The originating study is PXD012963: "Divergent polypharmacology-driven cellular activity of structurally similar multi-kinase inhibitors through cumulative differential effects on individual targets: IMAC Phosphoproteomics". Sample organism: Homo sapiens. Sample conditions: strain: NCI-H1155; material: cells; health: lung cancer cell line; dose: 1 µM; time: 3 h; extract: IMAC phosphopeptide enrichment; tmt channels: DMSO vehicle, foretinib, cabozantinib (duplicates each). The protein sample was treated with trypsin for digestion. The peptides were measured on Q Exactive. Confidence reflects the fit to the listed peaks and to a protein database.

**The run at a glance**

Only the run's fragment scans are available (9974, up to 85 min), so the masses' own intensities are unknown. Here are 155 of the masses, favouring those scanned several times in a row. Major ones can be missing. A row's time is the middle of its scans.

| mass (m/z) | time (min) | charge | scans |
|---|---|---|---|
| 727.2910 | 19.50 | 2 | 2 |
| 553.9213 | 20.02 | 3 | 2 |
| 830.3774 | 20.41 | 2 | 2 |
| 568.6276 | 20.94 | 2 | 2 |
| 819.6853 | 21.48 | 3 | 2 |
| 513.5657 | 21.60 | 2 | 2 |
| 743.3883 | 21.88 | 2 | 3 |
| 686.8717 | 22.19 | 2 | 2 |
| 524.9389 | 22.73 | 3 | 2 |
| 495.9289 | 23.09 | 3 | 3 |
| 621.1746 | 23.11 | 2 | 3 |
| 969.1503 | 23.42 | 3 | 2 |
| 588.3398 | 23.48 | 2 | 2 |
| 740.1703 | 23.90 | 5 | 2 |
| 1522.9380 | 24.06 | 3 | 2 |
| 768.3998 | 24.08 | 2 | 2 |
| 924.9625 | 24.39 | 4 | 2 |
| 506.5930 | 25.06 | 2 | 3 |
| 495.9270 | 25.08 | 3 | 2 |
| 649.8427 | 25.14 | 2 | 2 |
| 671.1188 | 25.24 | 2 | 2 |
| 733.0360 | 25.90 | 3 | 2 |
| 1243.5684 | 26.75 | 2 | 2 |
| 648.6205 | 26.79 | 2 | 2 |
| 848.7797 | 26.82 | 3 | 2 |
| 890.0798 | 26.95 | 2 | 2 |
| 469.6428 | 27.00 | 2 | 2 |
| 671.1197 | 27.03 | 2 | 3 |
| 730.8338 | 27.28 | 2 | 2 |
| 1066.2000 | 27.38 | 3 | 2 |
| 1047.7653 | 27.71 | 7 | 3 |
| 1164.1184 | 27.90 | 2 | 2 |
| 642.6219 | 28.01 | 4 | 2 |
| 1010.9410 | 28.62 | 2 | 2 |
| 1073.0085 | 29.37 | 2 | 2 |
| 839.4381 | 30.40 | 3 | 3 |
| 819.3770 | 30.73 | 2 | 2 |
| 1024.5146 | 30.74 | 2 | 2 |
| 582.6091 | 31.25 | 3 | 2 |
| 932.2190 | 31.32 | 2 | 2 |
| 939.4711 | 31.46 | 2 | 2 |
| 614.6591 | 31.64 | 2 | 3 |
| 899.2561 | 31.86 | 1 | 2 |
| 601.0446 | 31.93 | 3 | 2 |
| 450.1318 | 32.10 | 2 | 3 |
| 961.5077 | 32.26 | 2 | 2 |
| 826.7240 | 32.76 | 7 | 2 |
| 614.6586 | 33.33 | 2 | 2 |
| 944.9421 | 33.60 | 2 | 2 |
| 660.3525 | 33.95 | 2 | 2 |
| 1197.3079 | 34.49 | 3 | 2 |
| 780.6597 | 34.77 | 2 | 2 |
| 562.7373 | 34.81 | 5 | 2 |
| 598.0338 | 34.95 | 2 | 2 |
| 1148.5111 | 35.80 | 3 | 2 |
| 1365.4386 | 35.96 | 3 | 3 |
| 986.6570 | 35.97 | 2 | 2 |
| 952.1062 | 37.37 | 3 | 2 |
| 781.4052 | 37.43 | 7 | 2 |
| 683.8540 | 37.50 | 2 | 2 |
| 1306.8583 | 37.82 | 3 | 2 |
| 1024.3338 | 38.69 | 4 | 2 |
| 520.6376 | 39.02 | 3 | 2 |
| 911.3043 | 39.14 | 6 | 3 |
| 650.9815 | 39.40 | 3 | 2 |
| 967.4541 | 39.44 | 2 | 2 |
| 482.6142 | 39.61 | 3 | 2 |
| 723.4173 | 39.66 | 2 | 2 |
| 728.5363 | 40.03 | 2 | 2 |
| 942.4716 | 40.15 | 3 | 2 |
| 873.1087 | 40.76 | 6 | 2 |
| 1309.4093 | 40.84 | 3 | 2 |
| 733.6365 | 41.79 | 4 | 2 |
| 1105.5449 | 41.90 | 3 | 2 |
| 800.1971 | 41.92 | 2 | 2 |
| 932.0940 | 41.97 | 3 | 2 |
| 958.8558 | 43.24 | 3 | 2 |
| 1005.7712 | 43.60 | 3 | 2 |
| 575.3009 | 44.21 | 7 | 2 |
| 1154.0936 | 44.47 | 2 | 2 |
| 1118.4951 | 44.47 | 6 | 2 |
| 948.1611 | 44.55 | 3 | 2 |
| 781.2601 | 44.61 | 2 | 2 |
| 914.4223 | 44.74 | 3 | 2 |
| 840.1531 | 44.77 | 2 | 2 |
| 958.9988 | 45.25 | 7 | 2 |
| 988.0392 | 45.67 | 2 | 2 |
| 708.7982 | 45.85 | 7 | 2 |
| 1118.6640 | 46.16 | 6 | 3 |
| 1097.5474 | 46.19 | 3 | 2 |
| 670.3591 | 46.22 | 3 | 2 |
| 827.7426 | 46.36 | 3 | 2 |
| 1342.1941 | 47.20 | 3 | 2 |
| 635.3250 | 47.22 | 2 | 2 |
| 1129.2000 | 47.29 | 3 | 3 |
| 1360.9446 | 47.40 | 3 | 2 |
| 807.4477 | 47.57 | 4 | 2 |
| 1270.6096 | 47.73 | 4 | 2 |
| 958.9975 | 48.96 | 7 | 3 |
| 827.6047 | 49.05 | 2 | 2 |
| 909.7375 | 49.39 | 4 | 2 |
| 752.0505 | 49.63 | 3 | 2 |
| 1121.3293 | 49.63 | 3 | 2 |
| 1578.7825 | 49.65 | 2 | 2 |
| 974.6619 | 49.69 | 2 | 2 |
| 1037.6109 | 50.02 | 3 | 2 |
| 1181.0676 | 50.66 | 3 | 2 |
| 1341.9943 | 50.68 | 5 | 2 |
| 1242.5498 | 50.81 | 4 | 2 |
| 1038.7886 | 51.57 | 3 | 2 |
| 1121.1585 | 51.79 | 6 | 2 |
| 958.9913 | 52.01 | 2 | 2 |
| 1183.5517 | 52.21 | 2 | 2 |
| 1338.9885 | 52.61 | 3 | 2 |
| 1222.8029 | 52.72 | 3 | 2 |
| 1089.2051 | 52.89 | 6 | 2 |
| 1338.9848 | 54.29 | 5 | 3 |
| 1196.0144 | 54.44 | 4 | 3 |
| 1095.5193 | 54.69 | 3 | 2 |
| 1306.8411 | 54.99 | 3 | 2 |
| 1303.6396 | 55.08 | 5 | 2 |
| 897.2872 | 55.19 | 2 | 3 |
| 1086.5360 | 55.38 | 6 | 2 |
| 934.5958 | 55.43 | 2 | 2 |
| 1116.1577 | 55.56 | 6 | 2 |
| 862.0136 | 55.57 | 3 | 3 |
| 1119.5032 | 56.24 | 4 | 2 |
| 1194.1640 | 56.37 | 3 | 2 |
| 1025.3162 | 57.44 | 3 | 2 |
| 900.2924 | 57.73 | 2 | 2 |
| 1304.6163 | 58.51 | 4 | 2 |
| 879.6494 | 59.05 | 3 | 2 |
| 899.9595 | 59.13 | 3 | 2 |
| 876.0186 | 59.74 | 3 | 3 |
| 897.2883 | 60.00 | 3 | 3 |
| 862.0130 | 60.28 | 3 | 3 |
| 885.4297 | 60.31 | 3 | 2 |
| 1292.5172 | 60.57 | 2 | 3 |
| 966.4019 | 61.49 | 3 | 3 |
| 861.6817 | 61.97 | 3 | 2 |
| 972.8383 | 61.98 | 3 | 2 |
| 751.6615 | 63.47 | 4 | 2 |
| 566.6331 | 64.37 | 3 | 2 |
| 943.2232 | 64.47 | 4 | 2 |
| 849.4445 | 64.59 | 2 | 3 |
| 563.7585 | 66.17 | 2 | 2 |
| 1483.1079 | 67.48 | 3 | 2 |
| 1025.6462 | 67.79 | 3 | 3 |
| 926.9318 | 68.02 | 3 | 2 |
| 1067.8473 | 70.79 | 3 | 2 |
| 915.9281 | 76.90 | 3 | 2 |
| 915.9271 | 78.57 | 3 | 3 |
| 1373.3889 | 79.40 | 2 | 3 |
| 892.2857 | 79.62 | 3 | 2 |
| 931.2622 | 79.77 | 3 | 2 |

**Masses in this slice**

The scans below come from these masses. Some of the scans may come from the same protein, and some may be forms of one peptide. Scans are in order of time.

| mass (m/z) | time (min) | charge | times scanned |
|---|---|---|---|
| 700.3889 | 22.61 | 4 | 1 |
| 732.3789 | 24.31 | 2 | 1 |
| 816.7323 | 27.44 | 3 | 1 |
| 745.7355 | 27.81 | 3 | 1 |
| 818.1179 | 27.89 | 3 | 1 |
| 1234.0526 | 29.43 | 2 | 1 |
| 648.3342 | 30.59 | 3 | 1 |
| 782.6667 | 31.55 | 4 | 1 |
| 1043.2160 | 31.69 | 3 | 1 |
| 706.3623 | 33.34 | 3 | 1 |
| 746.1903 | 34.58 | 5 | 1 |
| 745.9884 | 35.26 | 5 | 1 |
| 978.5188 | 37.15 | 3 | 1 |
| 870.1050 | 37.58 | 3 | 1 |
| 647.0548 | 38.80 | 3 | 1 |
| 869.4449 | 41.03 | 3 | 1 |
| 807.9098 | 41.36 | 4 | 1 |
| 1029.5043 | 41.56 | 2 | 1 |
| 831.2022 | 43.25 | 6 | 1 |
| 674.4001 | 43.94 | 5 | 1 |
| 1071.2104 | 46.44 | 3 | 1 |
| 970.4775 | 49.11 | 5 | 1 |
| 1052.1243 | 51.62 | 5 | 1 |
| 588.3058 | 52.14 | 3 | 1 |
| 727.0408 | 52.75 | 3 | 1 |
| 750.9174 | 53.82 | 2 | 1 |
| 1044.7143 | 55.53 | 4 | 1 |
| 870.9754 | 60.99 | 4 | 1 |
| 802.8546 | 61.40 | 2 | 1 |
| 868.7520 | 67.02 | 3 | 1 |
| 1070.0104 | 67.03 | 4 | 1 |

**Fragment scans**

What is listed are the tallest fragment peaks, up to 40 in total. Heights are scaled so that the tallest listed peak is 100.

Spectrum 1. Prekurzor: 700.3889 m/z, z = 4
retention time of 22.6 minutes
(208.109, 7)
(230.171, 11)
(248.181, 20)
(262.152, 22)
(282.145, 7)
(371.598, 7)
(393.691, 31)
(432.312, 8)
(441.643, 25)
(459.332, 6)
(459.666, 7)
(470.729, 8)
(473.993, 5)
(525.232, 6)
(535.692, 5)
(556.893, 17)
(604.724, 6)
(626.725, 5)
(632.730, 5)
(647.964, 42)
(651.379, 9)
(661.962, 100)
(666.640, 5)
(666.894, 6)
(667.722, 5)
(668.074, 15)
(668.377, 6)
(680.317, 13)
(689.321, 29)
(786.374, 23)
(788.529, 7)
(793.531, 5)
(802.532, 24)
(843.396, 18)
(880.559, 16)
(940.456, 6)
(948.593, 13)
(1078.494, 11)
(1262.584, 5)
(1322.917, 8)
Likeliest peptide: (+229.16)-K(+229.16)K(+229.16)PAPLPPSSS(+79.97)PGPPSQDSR as its M+1 isotope
Match probability: 0.75
Next best: (+229.16)-K(+229.16)K(+229.16)PAPLPPSS(+79.97)SPGPPSQDSR as its M+1 isotope (0.10); (+229.16)-K(+229.16)K(+229.16)PAPLPPS(+79.97)SSPGPPSQDSR as its M+1 isotope (0.05)
From: MICAL-like protein 1 (MICALL1, Q8N3F8)
Fragment annotation, assuming the first:
| m/z | ion |
|---|---|
| 661.962 | b6^2+ |
| 393.691 | y7^2+ |
| 689.321 | y6 |
| 441.643 | b6^3+ |
| 802.532 | b9^2+ |
| 786.374 | y7 |
| 262.152 | y2 |
| 843.396 | y8 |
| 556.893 | b4^2+ |
| 880.559 | b11-H3PO4^2+ |
| 230.171 | whole tag |
| 1322.917 | b6 |
| 470.729 | y9^2+ |
| 282.145 | PPS internal |
| 371.598 | b4^3+ |
| 525.232 | PPSQD internal |
| 940.456 | y9 |
| 473.993 | b7^3+ |
| 793.531 | b9-H2O^2+ |

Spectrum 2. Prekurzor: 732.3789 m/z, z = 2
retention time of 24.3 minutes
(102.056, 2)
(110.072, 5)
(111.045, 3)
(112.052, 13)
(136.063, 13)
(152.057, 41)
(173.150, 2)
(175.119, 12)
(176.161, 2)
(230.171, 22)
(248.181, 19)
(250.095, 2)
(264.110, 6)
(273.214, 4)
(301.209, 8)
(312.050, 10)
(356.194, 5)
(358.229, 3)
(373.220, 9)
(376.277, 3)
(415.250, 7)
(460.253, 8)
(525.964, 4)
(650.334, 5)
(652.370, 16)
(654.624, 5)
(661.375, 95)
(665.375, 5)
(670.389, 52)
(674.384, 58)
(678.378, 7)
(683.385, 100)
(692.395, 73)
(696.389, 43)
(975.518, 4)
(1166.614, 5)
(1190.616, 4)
Likeliest peptide: (+229.16)-AGGPTT(+79.97)PLSPTR
Match probability: 0.85
Next best: (+229.16)-AGGPT(+79.97)TPLSPTR (0.15)
From: Lamin-B1 (LMNB1, P20700)
Fragment annotation, assuming the first:
| m/z | ion |
|---|---|
| 683.385 | precursor-H3PO4^2+ |
| 670.389 | y6 |
| 696.389 | b6-H3PO4 |
| 230.171 | whole tag |
| 175.119 | y1 |
| 373.220 | y3 |
| 460.253 | y4 |
| 301.209 | b1 |
| 415.250 | b3 |
| 356.194 | y3-NH3 |
| 273.214 | a1 |
| 358.229 | b2 |

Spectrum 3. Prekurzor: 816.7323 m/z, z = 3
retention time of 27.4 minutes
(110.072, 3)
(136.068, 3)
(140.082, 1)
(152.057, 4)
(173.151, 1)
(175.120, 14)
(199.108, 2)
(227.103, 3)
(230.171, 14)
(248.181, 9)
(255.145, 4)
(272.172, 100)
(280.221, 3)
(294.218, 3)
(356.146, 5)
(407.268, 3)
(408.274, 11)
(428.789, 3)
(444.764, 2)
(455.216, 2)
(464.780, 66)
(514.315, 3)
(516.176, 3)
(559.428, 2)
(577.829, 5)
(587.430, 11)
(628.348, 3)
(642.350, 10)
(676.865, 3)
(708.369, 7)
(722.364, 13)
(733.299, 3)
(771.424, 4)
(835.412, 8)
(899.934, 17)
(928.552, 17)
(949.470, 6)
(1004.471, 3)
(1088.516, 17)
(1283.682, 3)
Likeliest peptide: [+229.1629]-K[+229.1629]PEDPEEC[+58.0055]PEEVYDPR
Match probability: 0.90
Next best: none found
From: PSME3-interacting protein (PSME3IP1, Q9GZU8)
Fragment annotation:
| m/z | ion |
|---|---|
| 272.172 | y2 |
| 464.780 | b4^2+ |
| 928.552 | b4 |
| 230.171 | whole tag |
| 175.120 | y1 |
| 587.430 | b1 |
| 642.350 | b7^2+ |
| 356.146 | PEE internal |
| 577.829 | b6^2+ |
| 255.145 | y2-NH3 |
| 407.268 | b3^2+ |
| 1004.471 | y8 |
| 294.218 | b1^2+ |
| 227.103 | PE internal |
| 1283.682 | b7 |
| 455.216 | PEEV internal |
| 199.108 | PE-CO internal |

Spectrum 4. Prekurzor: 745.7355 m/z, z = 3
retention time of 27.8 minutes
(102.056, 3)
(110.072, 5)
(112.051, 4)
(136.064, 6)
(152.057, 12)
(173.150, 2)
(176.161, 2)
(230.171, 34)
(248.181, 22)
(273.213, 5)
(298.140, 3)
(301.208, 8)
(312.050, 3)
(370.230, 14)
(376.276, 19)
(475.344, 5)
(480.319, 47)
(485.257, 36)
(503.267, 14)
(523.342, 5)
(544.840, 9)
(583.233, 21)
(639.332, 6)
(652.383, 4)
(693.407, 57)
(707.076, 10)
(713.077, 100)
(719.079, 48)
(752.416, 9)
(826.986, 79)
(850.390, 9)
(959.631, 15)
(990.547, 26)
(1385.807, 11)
Likeliest peptide: (+229.16)-AS(+79.97)DPGLPAEEPK(+229.16)EK(+229.16)
Match probability: 0.99
Next best: none found
From: Multifunctional protein CAD (CAD, P27708)
Fragment annotation:
| m/z | ion |
|---|---|
| 713.077 | precursor-H3PO4^3+ |
| 826.986 | y11^2+ |
| 693.407 | y8^2+ |
| 480.319 | y4^2+ |
| 485.257 | b3-H3PO4 |
| 230.171 | whole tag |
| 583.233 | b3 |
| 376.276 | y1 |
| 959.631 | y4 |
| 370.230 | b2-H3PO4 |
| 1385.807 | y8 |
| 752.416 | b6-H3PO4 |
| 850.390 | b6 |
| 544.840 | y5^2+ |
| 301.208 | b1 |
| 639.332 | b5-H3PO4 |
| 273.213 | a1 |
| 102.056 | Imm-E |
| 298.140 | PAE internal |

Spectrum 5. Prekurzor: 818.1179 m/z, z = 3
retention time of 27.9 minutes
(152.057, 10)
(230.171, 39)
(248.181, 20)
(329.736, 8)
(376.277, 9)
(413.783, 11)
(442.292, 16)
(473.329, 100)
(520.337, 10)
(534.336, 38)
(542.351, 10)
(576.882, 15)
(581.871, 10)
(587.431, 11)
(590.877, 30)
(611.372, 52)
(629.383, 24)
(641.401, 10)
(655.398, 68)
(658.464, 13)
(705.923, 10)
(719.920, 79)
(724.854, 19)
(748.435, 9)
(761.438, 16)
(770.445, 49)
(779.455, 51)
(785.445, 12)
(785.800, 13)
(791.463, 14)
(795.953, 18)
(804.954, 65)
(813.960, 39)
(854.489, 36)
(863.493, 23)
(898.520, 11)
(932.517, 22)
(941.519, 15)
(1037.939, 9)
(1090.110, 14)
Likeliest peptide: (+229.16)-K(+229.16)APAGPSLEETSVSS(+79.97)PK(+229.16)
Match probability: 0.95
Next best: none found
From: HEAT repeat-containing protein 6 (HEATR6, Q6AI08)
Fragment annotation:
| m/z | ion |
|---|---|
| 473.329 | y2 |
| 719.920 | b10^2+ |
| 655.398 | b9^2+ |
| 804.954 | b12-H2O^2+ |
| 770.445 | b11^2+ |
| 813.960 | b12^2+ |
| 230.171 | whole tag |
| 534.336 | b7^2+ |
| 854.489 | b13-H2O^2+ |
| 590.877 | b8^2+ |
| 629.383 | y4-H3PO4 |
| 863.493 | b13^2+ |
| 761.438 | b11-H2O^2+ |
| 442.292 | b5^2+ |
| 941.519 | b15-H3PO4^2+ |
| 658.464 | b2 |
| 587.431 | b1 |
| 413.783 | b4^2+ |
| 581.871 | b8-H2O^2+ |
| 542.351 | y3-H3PO4 |
| 376.277 | y1 |
| 329.736 | b2^2+ |

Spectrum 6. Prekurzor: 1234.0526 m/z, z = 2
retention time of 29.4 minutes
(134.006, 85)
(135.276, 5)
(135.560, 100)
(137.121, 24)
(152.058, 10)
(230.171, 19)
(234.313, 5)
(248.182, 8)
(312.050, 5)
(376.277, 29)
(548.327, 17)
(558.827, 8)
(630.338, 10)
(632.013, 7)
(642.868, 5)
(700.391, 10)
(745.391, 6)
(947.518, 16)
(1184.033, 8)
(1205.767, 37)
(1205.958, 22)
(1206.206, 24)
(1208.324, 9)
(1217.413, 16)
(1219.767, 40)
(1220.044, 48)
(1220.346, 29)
Likeliest peptide: unidentified

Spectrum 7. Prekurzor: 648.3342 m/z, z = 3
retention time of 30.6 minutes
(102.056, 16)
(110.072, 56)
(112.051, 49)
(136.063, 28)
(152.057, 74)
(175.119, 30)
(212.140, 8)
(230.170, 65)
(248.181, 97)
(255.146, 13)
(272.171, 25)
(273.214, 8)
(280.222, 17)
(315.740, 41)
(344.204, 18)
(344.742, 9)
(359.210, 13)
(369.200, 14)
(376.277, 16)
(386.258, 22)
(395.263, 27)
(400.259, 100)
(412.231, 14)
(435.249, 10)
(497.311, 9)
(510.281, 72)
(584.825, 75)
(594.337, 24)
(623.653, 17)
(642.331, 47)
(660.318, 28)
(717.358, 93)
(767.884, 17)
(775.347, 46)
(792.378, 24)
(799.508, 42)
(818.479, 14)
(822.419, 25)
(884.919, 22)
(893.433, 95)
Likeliest peptide: (+229.16)-EWDDWK(+229.16)DTHPR
Match probability: 0.99
Next best: none found
From: Immunoglobulin-binding protein 1 family member C (IGBP1C, A0A1W2PR95) (or a close relative)
Fragment annotation:
| m/z | ion |
|---|---|
| 717.358 | b7^2+ |
| 584.825 | y7^2+ |
| 510.281 | y4 |
| 230.170 | whole tag |
| 110.072 | Imm-H |
| 775.347 | b4 |
| 175.119 | y1 |
| 660.318 | b3 |
| 272.171 | y2 |
| 767.884 | b8^2+ |
| 102.056 | Imm-E |
| 255.146 | y2-NH3 |
| 359.210 | b1 |

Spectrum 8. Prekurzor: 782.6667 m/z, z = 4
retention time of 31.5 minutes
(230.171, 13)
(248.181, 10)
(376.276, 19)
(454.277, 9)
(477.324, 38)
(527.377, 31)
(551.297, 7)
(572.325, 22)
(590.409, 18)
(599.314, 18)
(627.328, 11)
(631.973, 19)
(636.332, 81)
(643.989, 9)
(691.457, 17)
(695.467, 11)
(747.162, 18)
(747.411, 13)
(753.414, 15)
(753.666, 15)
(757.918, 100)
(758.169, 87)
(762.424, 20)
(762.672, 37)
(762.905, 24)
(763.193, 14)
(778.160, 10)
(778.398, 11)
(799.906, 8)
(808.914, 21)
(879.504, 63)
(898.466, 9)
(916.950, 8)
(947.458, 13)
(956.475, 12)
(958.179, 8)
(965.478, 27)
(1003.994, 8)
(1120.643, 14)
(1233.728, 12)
Likeliest peptide: (+229.16)-GLGDQSASRTS(+79.97)PGRVDLPGSSTTLTK(+229.16) as its M+1 isotope
Match probability: 0.85
Next best: anything else (0.15)
From: Isoform 3 of Sorbin and SH3 domain-containing protein 2 (SORBS2, O94875-3) (or a close relative)
Fragment annotation:
| m/z | ion |
|---|---|
| 757.918 | precursor-H3PO4^4+ |
| 758.169 | precursor-H3PO4^4+ isotope |
| 636.332 | b11-H3PO4^2+ |
| 879.504 | y15^2+ |
| 477.324 | y2 |
| 572.325 | b4 |
| 376.276 | y1 |
| 631.973 | b16^3+ |
| 590.409 | y3 |
| 691.457 | y4 |
| 1120.643 | y9 |
| 230.171 | whole tag |
| 947.458 | b16^2+ |
| 1233.728 | y10 |
| 778.160 | precursor-NH3^4+ |
| 898.466 | b16-H3PO4^2+ |
| 1003.994 | b17^2+ |
| 551.297 | b9^2+ |

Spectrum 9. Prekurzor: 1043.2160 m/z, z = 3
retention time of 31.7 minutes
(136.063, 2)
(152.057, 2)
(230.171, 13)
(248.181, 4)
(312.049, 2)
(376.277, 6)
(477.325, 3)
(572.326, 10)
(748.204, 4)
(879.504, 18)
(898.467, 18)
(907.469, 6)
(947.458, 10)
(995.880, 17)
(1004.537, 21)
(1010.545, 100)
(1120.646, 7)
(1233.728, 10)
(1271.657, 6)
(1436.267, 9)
Likeliest peptide: (+229.16)-GLGDQSASRTS(+79.97)PGRVDLPGSSTTLTK(+229.16) as its M+1 isotope
Match probability: 0.45
Next best: (+229.16)-GLGDQS(+79.97)ASRTSPGRVDLPGSSTTLTK(+229.16) as its M+1 isotope (0.05); (+229.16)-GLGDQSAS(+79.97)RTSPGRVDLPGSSTTLTK(+229.16) as its M+1 isotope (0.05); anything else (0.45)
From: Isoform 3 of Sorbin and SH3 domain-containing protein 2 (SORBS2, O94875-3) (or a close relative), if the peptide is right
Fragment annotation, assuming the first:
| m/z | ion |
|---|---|
| 898.467 | b16-H3PO4^2+ |
| 879.504 | y15^2+ |
| 230.171 | whole tag |
| 947.458 | b16^2+ |
| 572.326 | b4 |
| 1233.728 | y10 |
| 1120.646 | y9 |
| 1271.657 | b11-H3PO4 |
| 376.277 | y1 |
| 477.325 | y2 |

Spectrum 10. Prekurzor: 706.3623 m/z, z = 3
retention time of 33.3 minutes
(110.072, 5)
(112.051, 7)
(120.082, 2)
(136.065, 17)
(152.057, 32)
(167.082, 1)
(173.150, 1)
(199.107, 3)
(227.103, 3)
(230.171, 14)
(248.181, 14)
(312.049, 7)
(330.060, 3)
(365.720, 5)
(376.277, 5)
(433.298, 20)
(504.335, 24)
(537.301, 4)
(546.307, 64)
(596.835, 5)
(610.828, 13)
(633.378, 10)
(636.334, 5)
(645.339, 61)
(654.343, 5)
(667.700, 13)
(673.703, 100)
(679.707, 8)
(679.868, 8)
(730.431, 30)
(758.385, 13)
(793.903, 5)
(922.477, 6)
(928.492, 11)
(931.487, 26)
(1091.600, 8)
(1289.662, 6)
Likeliest peptide: (+229.16)-IRLNYSDES(+79.97)PEAGK(+229.16)
Match probability: 0.99
Next best: none found
From: Sentrin-specific protease 6 (SENP6, Q9GZR1)
Fragment annotation:
| m/z | ion |
|---|---|
| 673.703 | precursor-H3PO4^3+ |
| 546.307 | b7^2+ |
| 645.339 | b9-H3PO4^2+ |
| 730.431 | y5 |
| 504.335 | y3 |
| 433.298 | y2 |
| 230.171 | whole tag |
| 758.385 | b11-H3PO4^2+ |
| 610.828 | b8^2+ |
| 928.492 | y7-H3PO4 |
| 633.378 | y4 |
| 1091.600 | b7 |
| 1289.662 | b9-H3PO4 |
| 365.720 | y5^2+ |
| 793.903 | b12-H3PO4^2+ |
| 376.277 | y1 |
| 537.301 | b7-H2O^2+ |
| 227.103 | PE internal |
| 199.107 | PE-CO internal |

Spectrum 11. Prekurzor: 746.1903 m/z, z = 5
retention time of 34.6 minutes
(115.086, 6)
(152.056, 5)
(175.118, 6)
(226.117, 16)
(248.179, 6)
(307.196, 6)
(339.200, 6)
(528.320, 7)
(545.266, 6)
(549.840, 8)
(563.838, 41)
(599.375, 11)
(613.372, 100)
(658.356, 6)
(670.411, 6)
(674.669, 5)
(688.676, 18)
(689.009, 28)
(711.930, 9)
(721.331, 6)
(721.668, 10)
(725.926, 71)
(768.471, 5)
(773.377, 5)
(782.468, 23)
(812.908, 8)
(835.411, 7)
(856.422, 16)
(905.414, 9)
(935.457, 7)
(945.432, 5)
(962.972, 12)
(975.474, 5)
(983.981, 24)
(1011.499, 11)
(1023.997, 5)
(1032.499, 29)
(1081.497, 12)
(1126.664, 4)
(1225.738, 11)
Likeliest peptide: (+229.16)-K(+229.16)WPQGAVPQLPPSAPATSEMTTT(+79.97)PERPRR as its M+2 isotope
Match probability: 0.30
Next best: (+229.16)-K(+229.16)WPQGAVPQLPPSAPATS(+79.97)EMTTTPERPRR as its M+2 isotope (0.25); (+229.16)-K(+229.16)WPQGAVPQLPPSAPATSEMTT(+79.97)TPERPRR as its M+2 isotope (0.15); (+229.16)-K(+229.16)WPQGAVPQLPPSAPATSEMT(+79.97)TTPERPRR as its M+2 isotope (0.10); anything else (0.20)
From: Multifunctional protein CAD (CAD, P27708), if the peptide is right
Fragment annotation, assuming the first:
| m/z | ion |
|---|---|
| 613.372 | b7^2+ |
| 725.926 | b9^2+ |
| 563.838 | b6^2+ |
| 983.981 | y18-H3PO4^2+ |
| 782.468 | b10^2+ |
| 856.422 | y15-H3PO4^2+ |
| 226.117 | PQ internal |
| 1081.497 | y19^2+ |
| 1225.738 | b7 |
| 721.668 | y19^3+ isotope |
| 905.414 | y15^2+ |
| 935.457 | y17-H3PO4^2+ |
| 528.320 | b5^2+ |
| 721.331 | y19^3+ |
| 339.200 | PQL internal |
| 175.118 | y1 |
| 1126.664 | b6 |

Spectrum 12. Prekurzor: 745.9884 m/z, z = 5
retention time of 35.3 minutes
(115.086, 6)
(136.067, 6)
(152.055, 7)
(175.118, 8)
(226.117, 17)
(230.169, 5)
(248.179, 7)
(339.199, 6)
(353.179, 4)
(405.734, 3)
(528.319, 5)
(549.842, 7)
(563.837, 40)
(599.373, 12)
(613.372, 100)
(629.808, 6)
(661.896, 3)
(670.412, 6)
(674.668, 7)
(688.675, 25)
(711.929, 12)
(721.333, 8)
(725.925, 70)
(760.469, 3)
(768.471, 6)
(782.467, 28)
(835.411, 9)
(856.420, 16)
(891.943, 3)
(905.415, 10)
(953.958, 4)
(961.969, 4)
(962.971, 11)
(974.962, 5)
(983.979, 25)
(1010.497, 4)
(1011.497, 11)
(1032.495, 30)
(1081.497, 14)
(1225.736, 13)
Likeliest peptide: (+229.16)-K(+229.16)WPQGAVPQLPPSAPATSEMTTT(+79.97)PERPRR as its M+1 isotope
Match probability: 0.35
Next best: (+229.16)-K(+229.16)WPQGAVPQLPPSAPATS(+79.97)EMTTTPERPRR as its M+1 isotope (0.25); (+229.16)-K(+229.16)WPQGAVPQLPPSAPATSEMTT(+79.97)TPERPRR as its M+1 isotope (0.10); (+229.16)-K(+229.16)WPQGAVPQLPPSAPATSEMT(+79.97)TTPERPRR as its M+1 isotope (0.10); anything else (0.20)
From: Multifunctional protein CAD (CAD, P27708), if the peptide is right
Fragment annotation, assuming the first:
| m/z | ion |
|---|---|
| 613.372 | b7^2+ |
| 725.925 | b9^2+ |
| 563.837 | b6^2+ |
| 782.467 | b10^2+ |
| 983.979 | y18-H3PO4^2+ |
| 226.117 | PQ internal |
| 856.420 | y15-H3PO4^2+ |
| 1081.497 | y19^2+ |
| 1225.736 | b7 |
| 905.415 | y15^2+ |
| 721.333 | y19^3+ |
| 175.118 | y1 |
| 339.199 | PQL internal |
| 528.319 | b5^2+ |
| 230.169 | whole tag |
| 353.179 | PPSA internal |
| 891.943 | y16-H3PO4^2+ |
| 661.896 | b8^2+ |
| 405.734 | y6^2+ |

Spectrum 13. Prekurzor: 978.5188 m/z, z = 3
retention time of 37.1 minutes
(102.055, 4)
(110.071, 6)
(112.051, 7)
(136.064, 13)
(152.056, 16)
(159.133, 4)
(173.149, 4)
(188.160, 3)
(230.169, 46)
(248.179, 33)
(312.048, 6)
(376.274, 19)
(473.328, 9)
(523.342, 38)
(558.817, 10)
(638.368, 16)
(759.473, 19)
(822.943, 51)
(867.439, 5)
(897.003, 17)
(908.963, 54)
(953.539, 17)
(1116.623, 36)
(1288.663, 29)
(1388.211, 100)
Likeliest peptide: [+229.1629]-GK[+229.1629]DIEDGDK[+229.1629]FIC[+58.0055]NDDFK[+229.1629]
Match probability: 0.90
Next best: none found
From: Cullin-4B (CUL4B, Q13620)
Fragment annotation:
| m/z | ion |
|---|---|
| 230.169 | whole tag |
| 523.342 | y2 |
| 1116.623 | b6 |
| 1288.663 | b8 |
| 376.274 | y1 |
| 759.473 | b3 |
| 897.003 | b10^2+ |
| 953.539 | b11^2+ |
| 638.368 | y3 |
| 558.817 | b6^2+ |
| 867.439 | y5 |
| 102.055 | Imm-E |

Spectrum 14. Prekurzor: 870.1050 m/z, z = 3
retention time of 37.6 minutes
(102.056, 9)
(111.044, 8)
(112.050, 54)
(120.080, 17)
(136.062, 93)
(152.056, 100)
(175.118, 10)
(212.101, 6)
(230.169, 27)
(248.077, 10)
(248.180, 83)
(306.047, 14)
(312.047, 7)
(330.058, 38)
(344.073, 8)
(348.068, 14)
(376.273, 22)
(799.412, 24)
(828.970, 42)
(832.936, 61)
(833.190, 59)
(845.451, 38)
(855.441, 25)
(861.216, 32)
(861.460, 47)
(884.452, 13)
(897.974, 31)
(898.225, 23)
Likeliest peptide: no peptide assigned

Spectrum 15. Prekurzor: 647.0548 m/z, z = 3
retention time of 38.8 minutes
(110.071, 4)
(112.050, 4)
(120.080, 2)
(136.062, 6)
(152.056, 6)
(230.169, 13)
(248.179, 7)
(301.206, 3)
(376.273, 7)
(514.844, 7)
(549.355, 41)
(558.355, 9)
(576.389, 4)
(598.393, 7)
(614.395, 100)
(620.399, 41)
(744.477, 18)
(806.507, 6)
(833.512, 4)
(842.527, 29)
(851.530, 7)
Likeliest peptide: (+229.16)-ASGLLK(+229.16)S(+79.97)PASLK(+229.16)
Match probability: 0.98
Next best: none found
From: Serine/threonine-protein kinase Nek4 (NEK4, P51957)
Fragment annotation:
| m/z | ion |
|---|---|
| 614.395 | precursor-H3PO4^3+ |
| 549.355 | b7-H3PO4^2+ |
| 744.477 | y5 |
| 230.169 | whole tag |
| 376.273 | y1 |
| 514.844 | b6^2+ |
| 576.389 | y3 |
| 301.206 | b1 |

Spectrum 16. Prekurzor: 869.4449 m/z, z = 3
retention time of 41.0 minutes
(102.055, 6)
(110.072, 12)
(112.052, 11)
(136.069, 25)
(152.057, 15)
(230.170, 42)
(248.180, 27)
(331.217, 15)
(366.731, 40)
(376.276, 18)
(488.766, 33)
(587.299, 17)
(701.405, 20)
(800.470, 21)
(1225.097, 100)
Likeliest peptide: (+229.16)-TIQEVLEEQSEDEDREAK(+229.16)
Match probability: 0.90
Next best: none found
From: DNA ligase 1 (LIG1, P18858)
Fragment annotation:
| m/z | ion |
|---|---|
| 230.170 | whole tag |
| 366.731 | y4^2+ |
| 488.766 | y6^2+ |
| 800.470 | b5 |
| 701.405 | b4 |
| 376.276 | y1 |
| 331.217 | b1 |
| 102.055 | Imm-E |

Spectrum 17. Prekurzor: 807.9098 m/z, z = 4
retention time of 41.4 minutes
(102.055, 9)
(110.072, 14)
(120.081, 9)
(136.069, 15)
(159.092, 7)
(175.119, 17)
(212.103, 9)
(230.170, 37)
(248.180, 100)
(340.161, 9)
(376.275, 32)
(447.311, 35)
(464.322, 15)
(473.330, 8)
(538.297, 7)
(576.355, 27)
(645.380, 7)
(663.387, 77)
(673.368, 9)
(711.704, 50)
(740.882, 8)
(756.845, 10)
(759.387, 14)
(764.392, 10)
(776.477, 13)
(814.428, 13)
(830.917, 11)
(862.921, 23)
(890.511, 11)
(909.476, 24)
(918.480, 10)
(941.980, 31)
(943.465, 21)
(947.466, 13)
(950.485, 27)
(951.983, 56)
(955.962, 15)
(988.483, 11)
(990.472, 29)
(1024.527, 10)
Likeliest peptide: (+229.16)-RS(+79.97)QERDNLGM(+15.99)LVWSPNQNLSEAK(+229.16) as its M+2 isotope
Match probability: 0.90
Next best: (+229.16)-RS(+79.97)QERDNLGM(+15.99)LVWSPN(+0.98)QNLSEAK(+229.16) as its M+1 isotope (0.05)
From: REST corepressor 1 (RCOR1, Q9UKL0)
Fragment annotation, assuming the first:
| m/z | ion |
|---|---|
| 663.387 | y4 |
| 230.170 | whole tag |
| 447.311 | y2 |
| 376.275 | y1 |
| 990.472 | b14-H2O^2+ |
| 950.485 | b14-H3PO4^2+ |
| 576.355 | y3 |
| 862.921 | b12^2+ |
| 955.962 | b13^2+ |
| 776.477 | y5 |
| 890.511 | y6 |
| 764.392 | b11-H3PO4^2+ |
| 756.845 | b10^2+ |
| 102.055 | Imm-E |
| 340.161 | PNQ internal |
| 159.092 | Imm-W |
| 645.380 | y4-H2O |

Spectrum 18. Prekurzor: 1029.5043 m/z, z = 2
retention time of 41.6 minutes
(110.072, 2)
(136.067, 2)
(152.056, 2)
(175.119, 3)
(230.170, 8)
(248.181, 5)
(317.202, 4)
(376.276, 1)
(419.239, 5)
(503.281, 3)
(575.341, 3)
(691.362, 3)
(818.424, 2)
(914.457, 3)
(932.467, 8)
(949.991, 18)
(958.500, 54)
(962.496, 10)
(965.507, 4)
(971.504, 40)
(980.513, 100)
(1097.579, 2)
Likeliest peptide: (+229.16)-SWSTATS(+79.97)PLGGERPFR
Match probability: 0.95
Next best: none found
From: LIM and calponin homology domains-containing protein 1 (LIMCH1, Q9UPQ0)
Fragment annotation:
| m/z | ion |
|---|---|
| 980.513 | precursor-H3PO4^2+ |
| 932.467 | b7-H3PO4 |
| 230.170 | whole tag |
| 419.239 | y3 |
| 317.202 | b1 |
| 691.362 | b4 |
| 503.281 | b2 |
| 575.341 | y4 |
| 175.119 | y1 |
| 818.424 | y7 |
| 1097.579 | y10-H3PO4 |

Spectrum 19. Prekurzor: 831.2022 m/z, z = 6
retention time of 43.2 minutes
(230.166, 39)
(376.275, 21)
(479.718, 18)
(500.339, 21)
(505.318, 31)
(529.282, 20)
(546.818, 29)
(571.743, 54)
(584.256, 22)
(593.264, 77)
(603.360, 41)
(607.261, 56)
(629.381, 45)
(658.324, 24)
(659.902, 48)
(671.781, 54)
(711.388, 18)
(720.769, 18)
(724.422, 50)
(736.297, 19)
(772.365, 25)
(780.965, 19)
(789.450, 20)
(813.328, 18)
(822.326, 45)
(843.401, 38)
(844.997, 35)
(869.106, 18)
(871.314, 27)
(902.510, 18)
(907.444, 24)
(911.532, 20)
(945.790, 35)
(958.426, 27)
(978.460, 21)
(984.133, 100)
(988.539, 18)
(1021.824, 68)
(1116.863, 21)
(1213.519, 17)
Likeliest peptide: (+229.16)-M(+15.99)ES(+79.97)EGGADDSAEEGDLLDDDDNEDRGDDQLELIK(+229.16)DDEK(+229.16) as its M+1 isotope
Match probability: 0.60
Next best: (+229.16)-M(+15.99)ESEGGADDS(+79.97)AEEGDLLDDDDNEDRGDDQLELIK(+229.16)DDEK(+229.16) as its M+1 isotope (0.20); (+229.16)-M(+15.99)ES(+79.97)EGGADDSAEEGDLLDDDDN(+0.98)EDRGDDQLELIK(+229.16)DDEK(+229.16) (0.10)
From: Heterogeneous nuclear ribonucleoproteins C1/C2 (HNRNPC, P07910)
Fragment annotation, assuming the first:
| m/z | ion |
|---|---|
| 984.133 | y21^3+ |
| 1021.824 | y22^3+ |
| 724.422 | y8^2+ |
| 659.902 | y7^2+ |
| 603.360 | y6^2+ |
| 945.790 | y20^3+ |
| 844.997 | y10^2+ |
| 505.318 | y2 |
| 546.818 | y5^2+ |
| 907.444 | y19^3+ |
| 376.275 | y1 |
| 1116.863 | y25^3+ |
| 780.965 | y9^2+ |
| 711.388 | y14^3+ |
| 869.106 | y18^3+ |
| 902.510 | y11^2+ |
| 988.539 | y13^2+ |

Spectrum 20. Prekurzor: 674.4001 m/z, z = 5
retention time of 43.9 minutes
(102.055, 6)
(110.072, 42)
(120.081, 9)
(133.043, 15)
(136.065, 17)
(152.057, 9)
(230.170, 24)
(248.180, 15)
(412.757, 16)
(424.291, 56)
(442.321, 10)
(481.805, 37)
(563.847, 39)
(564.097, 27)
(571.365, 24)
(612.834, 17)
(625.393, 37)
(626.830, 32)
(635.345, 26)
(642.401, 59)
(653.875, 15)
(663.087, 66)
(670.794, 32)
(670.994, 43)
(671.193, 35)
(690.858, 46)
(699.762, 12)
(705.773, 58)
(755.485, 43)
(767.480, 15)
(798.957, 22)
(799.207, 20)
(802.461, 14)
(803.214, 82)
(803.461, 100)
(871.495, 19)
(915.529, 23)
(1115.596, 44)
Likeliest peptide: [+229.1629]-LVEALC[+58.0055]AEHQINLIK[+229.1629]VDDNK[+229.1629]K[+229.1629]
Match probability: 0.90
Next best: none found
From: Small ribosomal subunit protein eS12 (RPS12, P25398)
Fragment annotation:
| m/z | ion |
|---|---|
| 663.087 | y11^3+ |
| 642.401 | b4 |
| 705.773 | y12^3+ |
| 424.291 | y3^2+ |
| 670.994 | precursor-NH3^5+ |
| 755.485 | b5 |
| 110.072 | Imm-H |
| 625.393 | y10^3+ |
| 481.805 | y4^2+ |
| 671.193 | precursor-NH3^5+ isotope |
| 670.794 | precursor-H2O^5+ |
| 230.170 | whole tag |
| 571.365 | b3 |
| 767.480 | y7^2+ |
| 442.321 | b2 |
| 102.055 | Imm-E |

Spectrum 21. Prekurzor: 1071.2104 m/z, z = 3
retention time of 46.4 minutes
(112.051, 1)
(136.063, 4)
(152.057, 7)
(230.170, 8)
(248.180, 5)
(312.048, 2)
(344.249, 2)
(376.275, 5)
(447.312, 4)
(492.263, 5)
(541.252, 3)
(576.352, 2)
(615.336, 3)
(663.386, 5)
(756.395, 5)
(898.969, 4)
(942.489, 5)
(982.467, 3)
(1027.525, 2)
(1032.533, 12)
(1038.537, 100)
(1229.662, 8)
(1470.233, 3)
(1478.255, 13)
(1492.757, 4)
Likeliest peptide: (+229.16)-RS(+79.97)QERDNLGMLVWSPNQNLSEAK(+229.16) as its M+1 isotope
Match probability: 0.90
Next best: none found
From: REST corepressor 1 (RCOR1, Q9UKL0)
Fragment annotation:
| m/z | ion |
|---|---|
| 1229.662 | y9 |
| 230.170 | whole tag |
| 942.489 | b14-H3PO4^2+ |
| 663.386 | y4 |
| 756.395 | b11-H3PO4^2+ |
| 376.275 | y1 |
| 492.263 | b6-H3PO4^2+ |
| 898.969 | b13-H3PO4^2+ |
| 447.312 | y2 |
| 541.252 | b6^2+ |
| 982.467 | b14-H2O^2+ |
| 615.336 | y9^2+ |
| 576.352 | y3 |

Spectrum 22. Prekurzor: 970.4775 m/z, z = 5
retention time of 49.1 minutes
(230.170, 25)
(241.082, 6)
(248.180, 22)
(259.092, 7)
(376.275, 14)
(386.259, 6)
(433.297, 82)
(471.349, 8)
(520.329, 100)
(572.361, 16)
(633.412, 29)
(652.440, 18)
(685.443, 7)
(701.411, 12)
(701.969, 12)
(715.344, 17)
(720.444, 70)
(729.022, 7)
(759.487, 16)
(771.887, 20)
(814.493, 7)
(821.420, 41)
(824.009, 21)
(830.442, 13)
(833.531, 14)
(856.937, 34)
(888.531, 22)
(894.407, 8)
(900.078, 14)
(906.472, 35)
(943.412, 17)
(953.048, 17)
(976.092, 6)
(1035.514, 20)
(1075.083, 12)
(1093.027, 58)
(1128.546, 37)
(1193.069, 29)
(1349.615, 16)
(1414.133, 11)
Likeliest peptide: [+229.1629]-C[+58.0055]GS[+79.9663]GPVHISGQHLVAVEEDAESEDEEEEDVK[+229.1629]LLSISGK[+229.1629] as its M+1 isotope
Match probability: 0.55
Next best: [+229.1629]-C[+58.0055]GSGPVHIS[+79.9663]GQHLVAVEEDAESEDEEEEDVK[+229.1629]LLSISGK[+229.1629] as its M+1 isotope (0.35)
From: Nucleophosmin (NPM1, P06748)
Fragment annotation, assuming the first:
| m/z | ion |
|---|---|
| 520.329 | y3 |
| 433.297 | y2 |
| 720.444 | y5 |
| 1093.027 | b19-H3PO4^2+ |
| 821.420 | b14-H3PO4^2+ |
| 1128.546 | b20-H3PO4^2+ |
| 906.472 | b16-H3PO4^2+ |
| 856.937 | b15-H3PO4^2+ |
| 633.412 | y4 |
| 1193.069 | b21-H3PO4^2+ |
| 230.170 | whole tag |
| 888.531 | y12^2+ |
| 824.009 | y11^2+ |
| 771.887 | b13-H3PO4^2+ |
| 1035.514 | b18-H3PO4^2+ |
| 652.440 | y8^2+ |
| 715.344 | b12-H3PO4^2+ |
| 953.048 | y13^2+ |
| 572.361 | DVK[+229.1629] internal |
| 759.487 | y10^2+ |
| 833.531 | y6 |
| 376.275 | y1 |
| 701.969 | y9^2+ |
| 1075.083 | y15^2+ |
| 471.349 | K[+229.1629]L internal |
| 685.443 | DVK[+229.1629]L internal |
| 259.092 | EE internal |
| 241.082 | EE-H2O internal |

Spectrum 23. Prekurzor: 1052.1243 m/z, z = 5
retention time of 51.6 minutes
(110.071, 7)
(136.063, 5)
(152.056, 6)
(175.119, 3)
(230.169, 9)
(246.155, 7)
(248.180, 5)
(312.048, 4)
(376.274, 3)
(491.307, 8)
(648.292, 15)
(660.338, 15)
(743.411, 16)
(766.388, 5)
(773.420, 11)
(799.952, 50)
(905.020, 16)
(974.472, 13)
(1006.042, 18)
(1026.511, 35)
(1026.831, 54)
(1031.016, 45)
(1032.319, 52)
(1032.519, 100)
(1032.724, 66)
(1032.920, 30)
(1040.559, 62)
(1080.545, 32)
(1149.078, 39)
Likeliest peptide: (+229.16)-ESVDLPEEK(+229.16)LPISDS(+79.97)PPDTQEIHVIEQEK(+229.16)LEAQDSGEEAR as its M+2 isotope
Match probability: 0.65
Next best: (+229.16)-ESVDLPEEK(+229.16)LPISDS(+79.97)PPDTQ(+0.98)EIHVIEQEK(+229.16)LEAQDSGEEAR as its M+1 isotope (0.15); (+229.16)-ESVDLPEEK(+229.16)LPIS(+79.97)DSPPDTQEIHVIEQEK(+229.16)LEAQDSGEEAR as its M+2 isotope (0.05); anything else (0.15)
From: Protein ELYS (AHCTF1, Q8WYP5)
Fragment annotation, assuming the first:
| m/z | ion |
|---|---|
| 1040.559 | b15-H3PO4^2+ |
| 799.952 | b10^2+ |
| 1031.016 | y16^2+ |
| 1149.078 | y18^2+ |
| 1026.511 | y25^3+ |
| 1080.545 | y17^2+ |
| 1006.042 | b14^2+ |
| 905.020 | b12^2+ |
| 743.411 | b9^2+ |
| 660.338 | b4 |
| 648.292 | y6 |
| 974.472 | y15^2+ |
| 773.420 | b5 |
| 230.169 | whole tag |
| 246.155 | y2 |
| 110.071 | Imm-H |
| 766.388 | y18^3+ |
| 175.119 | y1 |

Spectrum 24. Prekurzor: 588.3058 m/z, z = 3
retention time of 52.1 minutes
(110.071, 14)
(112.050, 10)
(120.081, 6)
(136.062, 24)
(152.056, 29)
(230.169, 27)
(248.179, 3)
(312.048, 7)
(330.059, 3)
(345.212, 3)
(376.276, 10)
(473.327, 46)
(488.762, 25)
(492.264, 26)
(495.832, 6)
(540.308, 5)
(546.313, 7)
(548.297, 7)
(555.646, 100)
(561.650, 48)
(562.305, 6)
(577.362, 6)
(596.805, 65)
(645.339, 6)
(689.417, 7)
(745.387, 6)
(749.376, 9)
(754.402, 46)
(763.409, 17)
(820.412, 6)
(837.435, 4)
Likeliest peptide: (+229.16)-FDWAARFS(+79.97)PK(+229.16)
Match probability: 0.99
Next best: none found
From: E3 ubiquitin-protein ligase TRIP12 (TRIP12, Q14669)
Fragment annotation:
| m/z | ion |
|---|---|
| 555.646 | precursor-H3PO4^3+ |
| 596.805 | b8-H3PO4^2+ |
| 473.327 | y2 |
| 230.169 | whole tag |
| 492.264 | b2 |
| 488.762 | b6^2+ |
| 376.276 | y1 |
| 749.376 | b4 |
| 689.417 | y4-H3PO4 |
| 645.339 | b9-H3PO4^2+ |
| 120.081 | Imm-F |
| 562.305 | b7^2+ |
| 820.412 | b5 |
| 345.212 | y4-H3PO4^2+ |

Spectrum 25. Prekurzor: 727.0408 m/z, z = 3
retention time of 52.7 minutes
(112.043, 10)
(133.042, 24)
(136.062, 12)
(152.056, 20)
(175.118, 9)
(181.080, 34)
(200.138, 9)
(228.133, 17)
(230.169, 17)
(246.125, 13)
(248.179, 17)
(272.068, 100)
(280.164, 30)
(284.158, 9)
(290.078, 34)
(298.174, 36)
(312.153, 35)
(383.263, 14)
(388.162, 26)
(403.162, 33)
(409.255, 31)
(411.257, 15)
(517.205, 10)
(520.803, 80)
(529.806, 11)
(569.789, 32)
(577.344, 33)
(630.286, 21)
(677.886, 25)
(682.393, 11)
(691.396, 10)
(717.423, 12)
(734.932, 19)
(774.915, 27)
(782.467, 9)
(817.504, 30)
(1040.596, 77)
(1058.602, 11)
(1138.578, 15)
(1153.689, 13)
Likeliest peptide: [+42.0106]-SC[+58.0055]INLPTVLPGS[+79.9663]PSK[+229.1629]TR
Match probability: 0.90
Next best: none found
From: Thymidine kinase, cytosolic (TK1, P04183)
Fragment annotation:
| m/z | ion |
|---|---|
| 520.803 | y8-H3PO4^2+ |
| 1040.596 | y8-H3PO4 |
| 298.174 | PTV internal |
| 577.344 | y9-H3PO4^2+ |
| 569.789 | y8^2+ |
| 409.255 | y5^2+ |
| 280.164 | PTV-H2O internal |
| 817.504 | y5 |
| 774.915 | y12^2+ |
| 230.169 | whole tag |
| 1138.578 | b10 |
| 411.257 | LPTV internal |
| 1153.689 | y9-H3PO4 |
| 175.118 | y1 |
| 782.467 | y13-H3PO4^2+ |

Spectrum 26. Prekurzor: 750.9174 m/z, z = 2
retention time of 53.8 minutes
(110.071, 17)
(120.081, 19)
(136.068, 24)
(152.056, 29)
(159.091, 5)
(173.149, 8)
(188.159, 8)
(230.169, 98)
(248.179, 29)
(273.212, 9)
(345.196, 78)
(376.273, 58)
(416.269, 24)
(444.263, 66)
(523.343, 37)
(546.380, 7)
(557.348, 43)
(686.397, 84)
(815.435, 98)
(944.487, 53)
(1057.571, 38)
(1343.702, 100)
Likeliest peptide: (+229.16)-DVIEEYFK(+229.16)
Match probability: 0.99
Next best: none found
From: Small ribosomal subunit protein eS12 (RPS12, P25398)
Fragment annotation:
| m/z | ion |
|---|---|
| 230.169 | whole tag |
| 815.435 | b5 |
| 345.196 | b1 |
| 444.263 | b2 |
| 376.273 | y1 |
| 944.487 | y5 |
| 557.348 | b3 |
| 1057.571 | y6 |
| 523.343 | y2 |
| 416.269 | a2 |
| 120.081 | Imm-F |

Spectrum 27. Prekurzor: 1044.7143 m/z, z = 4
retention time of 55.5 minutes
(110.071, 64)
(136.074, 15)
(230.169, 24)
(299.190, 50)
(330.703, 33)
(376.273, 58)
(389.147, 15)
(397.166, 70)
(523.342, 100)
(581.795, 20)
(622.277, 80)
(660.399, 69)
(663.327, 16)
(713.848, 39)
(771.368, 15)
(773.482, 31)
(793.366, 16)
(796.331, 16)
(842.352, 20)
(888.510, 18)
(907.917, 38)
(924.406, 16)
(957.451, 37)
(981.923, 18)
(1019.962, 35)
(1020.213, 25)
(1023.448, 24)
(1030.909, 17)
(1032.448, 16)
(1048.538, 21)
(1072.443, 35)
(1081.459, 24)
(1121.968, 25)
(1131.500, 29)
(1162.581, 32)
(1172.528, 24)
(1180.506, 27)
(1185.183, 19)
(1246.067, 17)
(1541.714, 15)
Likeliest peptide: [+229.1629]-S[+79.9663]PQPPVEEEDEHFDDTVVC[+58.0055]LDTYNC[+58.0055]DLHFK[+229.1629]
Match probability: 0.90
Next best: none found
From: Heterogeneous nuclear ribonucleoprotein U (HNRNPU, Q00839)
Fragment annotation:
| m/z | ion |
|---|---|
| 523.342 | y2 |
| 622.277 | b3 |
| 397.166 | b1 |
| 660.399 | y3 |
| 110.071 | Imm-H |
| 376.273 | y1 |
| 330.703 | y3^2+ |
| 773.482 | y4 |
| 1180.506 | b18^2+ |
| 1121.968 | b17-H2O^2+ |
| 1020.213 | precursor-H3PO4^4+ |
| 230.169 | whole tag |
| 842.352 | b12^2+ |
| 981.923 | b15-H3PO4^2+ |
| 888.510 | y5 |
| 1030.909 | b15^2+ |
| 793.366 | b12-H3PO4^2+ |
| 924.406 | b14-H3PO4^2+ |
| 1032.448 | b16-H3PO4^2+ |
| 136.074 | Imm-Y |

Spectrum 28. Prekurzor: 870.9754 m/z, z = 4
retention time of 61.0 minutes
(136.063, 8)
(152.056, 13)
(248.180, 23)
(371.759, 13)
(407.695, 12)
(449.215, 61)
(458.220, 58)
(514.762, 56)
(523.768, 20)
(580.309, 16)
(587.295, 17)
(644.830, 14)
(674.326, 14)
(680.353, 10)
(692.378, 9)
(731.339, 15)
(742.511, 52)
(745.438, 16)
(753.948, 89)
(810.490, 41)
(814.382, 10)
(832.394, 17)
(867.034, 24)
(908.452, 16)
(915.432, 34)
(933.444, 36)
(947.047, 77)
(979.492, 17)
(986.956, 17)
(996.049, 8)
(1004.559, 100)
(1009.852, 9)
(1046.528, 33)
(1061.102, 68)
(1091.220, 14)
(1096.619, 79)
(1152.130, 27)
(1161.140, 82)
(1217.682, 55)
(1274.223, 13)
Likeliest peptide: [+229.1629]-DGNASGTTLLEALDC[+58.0055]ILPPTRPTDK[+229.1629]PLR
Match probability: 0.90
Next best: none found
From: Elongation factor 1-alpha 1 (EEF1A1, P68104) (or a close relative)
Fragment annotation:
| m/z | ion |
|---|---|
| 753.948 | y11^2+ |
| 742.511 | y4 |
| 810.490 | y12^2+ |
| 933.444 | b8 |
| 915.432 | b8-H2O |
| 1046.528 | b9 |
| 867.034 | y13^2+ |
| 832.394 | b7 |
| 587.295 | b4 |
| 745.438 | y11-NH3^2+ |
| 674.326 | b5 |
| 371.759 | y4^2+ |
| 814.382 | b7-H2O |
| 996.049 | y15-H2O^2+ |

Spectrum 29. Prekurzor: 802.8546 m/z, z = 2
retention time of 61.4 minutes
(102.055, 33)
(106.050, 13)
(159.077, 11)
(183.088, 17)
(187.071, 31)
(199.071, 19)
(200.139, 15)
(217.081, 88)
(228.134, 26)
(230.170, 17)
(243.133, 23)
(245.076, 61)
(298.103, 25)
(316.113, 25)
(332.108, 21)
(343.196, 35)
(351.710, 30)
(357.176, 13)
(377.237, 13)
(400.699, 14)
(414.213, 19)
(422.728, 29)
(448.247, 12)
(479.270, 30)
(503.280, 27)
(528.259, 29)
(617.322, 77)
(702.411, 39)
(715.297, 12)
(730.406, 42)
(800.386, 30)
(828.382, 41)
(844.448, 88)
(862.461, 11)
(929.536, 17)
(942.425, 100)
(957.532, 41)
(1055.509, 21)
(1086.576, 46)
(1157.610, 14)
Likeliest peptide: (+229.16)-FGS(+79.97)NINLEADES
Match probability: 0.99
Next best: none found
From: Prefoldin subunit 4 (PFDN4, Q9NQP4)
Fragment annotation:
| m/z | ion |
|---|---|
| 942.425 | b6 |
| 217.081 | y2-H2O |
| 844.448 | b6-H3PO4 |
| 617.322 | b4-H3PO4 |
| 245.076 | DE internal |
| 1086.576 | b8-H3PO4 |
| 730.406 | b5-H3PO4 |
| 957.532 | b7-H3PO4 |
| 828.382 | b5 |
| 102.055 | Imm-E |
| 187.071 | AD internal |
| 800.386 | a5 |
| 503.280 | b3-H3PO4 |
| 228.134 | NI internal |
| 298.103 | EAD-H2O internal |
| 316.113 | EAD internal |
| 243.133 | LE internal |
| 1055.509 | b7 |
| 332.108 | y3-H2O |
| 230.170 | whole tag |
| 200.139 | NI-CO internal |
| 1157.610 | b9-H3PO4 |
| 357.176 | NLE internal |
| 106.050 | y1 |
| 377.237 | b1 |
| 715.297 | b4 |
| 159.077 | AD-CO internal |

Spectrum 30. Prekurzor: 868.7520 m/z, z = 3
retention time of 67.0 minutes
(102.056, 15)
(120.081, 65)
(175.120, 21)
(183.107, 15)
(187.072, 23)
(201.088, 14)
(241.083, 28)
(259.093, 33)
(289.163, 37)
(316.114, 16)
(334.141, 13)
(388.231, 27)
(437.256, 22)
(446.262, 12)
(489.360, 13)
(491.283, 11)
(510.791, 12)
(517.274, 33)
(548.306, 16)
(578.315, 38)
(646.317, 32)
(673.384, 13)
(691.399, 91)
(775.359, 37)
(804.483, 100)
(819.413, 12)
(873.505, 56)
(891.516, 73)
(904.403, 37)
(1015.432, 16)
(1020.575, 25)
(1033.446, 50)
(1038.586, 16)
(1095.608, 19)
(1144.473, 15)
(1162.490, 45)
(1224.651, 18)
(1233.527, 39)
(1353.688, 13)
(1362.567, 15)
Likeliest peptide: unassigned

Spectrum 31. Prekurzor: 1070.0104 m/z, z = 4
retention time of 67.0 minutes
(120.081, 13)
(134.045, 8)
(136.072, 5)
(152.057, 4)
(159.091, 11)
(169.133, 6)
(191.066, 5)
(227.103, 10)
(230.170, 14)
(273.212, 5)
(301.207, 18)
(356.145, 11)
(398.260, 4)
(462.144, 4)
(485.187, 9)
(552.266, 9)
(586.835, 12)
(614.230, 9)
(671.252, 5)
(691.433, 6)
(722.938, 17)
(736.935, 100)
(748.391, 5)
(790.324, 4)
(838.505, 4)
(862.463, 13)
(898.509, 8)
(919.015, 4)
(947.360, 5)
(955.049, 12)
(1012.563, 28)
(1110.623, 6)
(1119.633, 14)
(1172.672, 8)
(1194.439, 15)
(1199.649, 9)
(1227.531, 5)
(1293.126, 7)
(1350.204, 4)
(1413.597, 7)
Likeliest peptide: [+229.1629]-APPPVFYNK[+229.1629]PPEIDITC[+58.0055]WDADPVPEEEEGFEGGD as its M+1 isotope
Match probability: 0.90
Next best: none found
From: Drebrin (DBN1, Q16643)
Fragment annotation:
| m/z | ion |
|---|---|
| 736.935 | b9^2+ |
| 1012.563 | b14^2+ |
| 301.207 | b1 |
| 1194.439 | y11 |
| 230.170 | whole tag |
| 1119.633 | b16^2+ |
| 120.081 | Imm-F |
| 955.049 | b13^2+ |
| 356.145 | PEE internal |
| 159.091 | Imm-W |
| 227.103 | PE internal |
| 485.187 | PEEE internal |
| 552.266 | PPEID internal |
| 614.230 | PEEEE internal |
| 898.509 | b12^2+ |
| 134.045 | y1 |
| 1110.623 | b16-H2O^2+ |
| 691.433 | b5 |
| 191.066 | y2 |
| 671.252 | PEEEEG internal |
| 273.212 | a1 |
| 838.505 | b6 |
| 398.260 | b2 |

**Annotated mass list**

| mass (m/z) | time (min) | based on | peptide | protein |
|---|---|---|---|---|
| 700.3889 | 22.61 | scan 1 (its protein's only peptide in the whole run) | (+229.16)-K(+229.16)K(+229.16)PAPLPPSSS(+79.97)PGPPSQDSR as its M+1 isotope (site uncertain) | MICALL1 (rests on one peptide) |
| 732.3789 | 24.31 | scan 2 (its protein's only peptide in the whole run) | (+229.16)-AGGPTT(+79.97)PLSPTR (site uncertain) | LMNB1 (rests on one peptide) |
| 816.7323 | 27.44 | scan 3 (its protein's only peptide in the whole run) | [+229.1629]-K[+229.1629]PEDPEEC[+58.0055]PEEVYDPR | PSME3IP1 (rests on one peptide) |
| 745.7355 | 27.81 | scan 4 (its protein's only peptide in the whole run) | (+229.16)-AS(+79.97)DPGLPAEEPK(+229.16)EK(+229.16) | CAD (rests on one peptide) |
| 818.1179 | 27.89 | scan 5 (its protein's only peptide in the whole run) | (+229.16)-K(+229.16)APAGPSLEETSVSS(+79.97)PK(+229.16) | HEATR6 (rests on one peptide) |
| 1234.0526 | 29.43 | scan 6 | no label | - |
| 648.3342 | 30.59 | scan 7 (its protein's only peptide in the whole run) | (+229.16)-EWDDWK(+229.16)DTHPR | IGBP1C (or a close relative) (rests on one peptide) |
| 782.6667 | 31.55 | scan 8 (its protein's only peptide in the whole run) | (+229.16)-GLGDQSASRTS(+79.97)PGRVDLPGSSTTLTK(+229.16) as its M+1 isotope | SORBS2 (or a close relative) (rests on one peptide) |
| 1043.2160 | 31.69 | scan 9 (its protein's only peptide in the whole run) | (+229.16)-GLGDQSASRTS(+79.97)PGRVDLPGSSTTLTK(+229.16) as its M+1 isotope (only a guess) | SORBS2 (or a close relative), if the peptide is right (rests on one peptide) |
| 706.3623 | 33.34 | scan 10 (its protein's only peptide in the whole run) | (+229.16)-IRLNYSDES(+79.97)PEAGK(+229.16) | SENP6 (rests on one peptide) |
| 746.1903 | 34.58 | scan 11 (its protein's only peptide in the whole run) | (+229.16)-K(+229.16)WPQGAVPQLPPSAPATSEMTTT(+79.97)PERPRR as its M+2 isotope (only a guess) | CAD, if the peptide is right (rests on one peptide) |
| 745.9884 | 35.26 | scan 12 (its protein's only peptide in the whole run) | (+229.16)-K(+229.16)WPQGAVPQLPPSAPATSEMTTT(+79.97)PERPRR as its M+1 isotope (only a guess) | CAD, if the peptide is right (rests on one peptide) |
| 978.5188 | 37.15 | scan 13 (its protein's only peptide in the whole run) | [+229.1629]-GK[+229.1629]DIEDGDK[+229.1629]FIC[+58.0055]NDDFK[+229.1629] | CUL4B (rests on one peptide) |
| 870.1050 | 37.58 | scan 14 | no label | - |
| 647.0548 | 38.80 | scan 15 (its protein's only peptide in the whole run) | (+229.16)-ASGLLK(+229.16)S(+79.97)PASLK(+229.16) | NEK4 (rests on one peptide) |
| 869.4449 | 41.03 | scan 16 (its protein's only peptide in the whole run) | (+229.16)-TIQEVLEEQSEDEDREAK(+229.16) | LIG1 (rests on one peptide) |
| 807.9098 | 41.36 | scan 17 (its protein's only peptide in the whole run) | (+229.16)-RS(+79.97)QERDNLGM(+15.99)LVWSPNQNLSEAK(+229.16) as its M+2 isotope | RCOR1 (rests on one peptide) |
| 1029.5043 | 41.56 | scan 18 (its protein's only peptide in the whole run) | (+229.16)-SWSTATS(+79.97)PLGGERPFR | LIMCH1 (rests on one peptide) |
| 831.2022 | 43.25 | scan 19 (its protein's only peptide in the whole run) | (+229.16)-M(+15.99)ES(+79.97)EGGADDSAEEGDLLDDDDNEDRGDDQLELIK(+229.16)DDEK(+229.16) as its M+1 isotope (modification uncertain) | HNRNPC (rests on one peptide) |
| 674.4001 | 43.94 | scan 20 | [+229.1629]-LVEALC[+58.0055]AEHQINLIK[+229.1629]VDDNK[+229.1629]K[+229.1629] | RPS12 |
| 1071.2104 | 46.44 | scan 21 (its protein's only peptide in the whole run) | (+229.16)-RS(+79.97)QERDNLGMLVWSPNQNLSEAK(+229.16) as its M+1 isotope | RCOR1 (rests on one peptide) |
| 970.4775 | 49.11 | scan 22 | [+229.1629]-C[+58.0055]GS[+79.9663]GPVHISGQHLVAVEEDAESEDEEEEDVK[+229.1629]LLSISGK[+229.1629] as its M+1 isotope (site uncertain) | NPM1 |
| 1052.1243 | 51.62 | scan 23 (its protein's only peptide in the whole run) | (+229.16)-ESVDLPEEK(+229.16)LPISDS(+79.97)PPDTQEIHVIEQEK(+229.16)LEAQDSGEEAR as its M+2 isotope (modification uncertain) | AHCTF1 (rests on one peptide) |
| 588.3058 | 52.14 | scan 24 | (+229.16)-FDWAARFS(+79.97)PK(+229.16) | TRIP12 |
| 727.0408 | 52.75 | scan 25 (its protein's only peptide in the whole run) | [+42.0106]-SC[+58.0055]INLPTVLPGS[+79.9663]PSK[+229.1629]TR | TK1 (rests on one peptide) |
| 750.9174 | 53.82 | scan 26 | (+229.16)-DVIEEYFK(+229.16) | RPS12 |
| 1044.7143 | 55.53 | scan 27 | [+229.1629]-S[+79.9663]PQPPVEEEDEHFDDTVVC[+58.0055]LDTYNC[+58.0055]DLHFK[+229.1629] | HNRNPU |
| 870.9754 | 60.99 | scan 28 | [+229.1629]-DGNASGTTLLEALDC[+58.0055]ILPPTRPTDK[+229.1629]PLR | EEF1A1 (or a close relative) |
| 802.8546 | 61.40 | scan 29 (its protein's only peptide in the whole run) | (+229.16)-FGS(+79.97)NINLEADES | PFDN4 (rests on one peptide) |
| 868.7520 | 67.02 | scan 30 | no label | - |
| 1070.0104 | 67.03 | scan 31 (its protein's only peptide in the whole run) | [+229.1629]-APPPVFYNK[+229.1629]PPEIDITC[+58.0055]WDADPVPEEEEGFEGGD as its M+1 isotope | DBN1 (rests on one peptide) |

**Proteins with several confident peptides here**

- Scans 20 and 26: 2 peptides of Small ribosomal subunit protein eS12 (RPS12, P25398). These scans cover residues 64-84 and 122-129 of its 132 residues.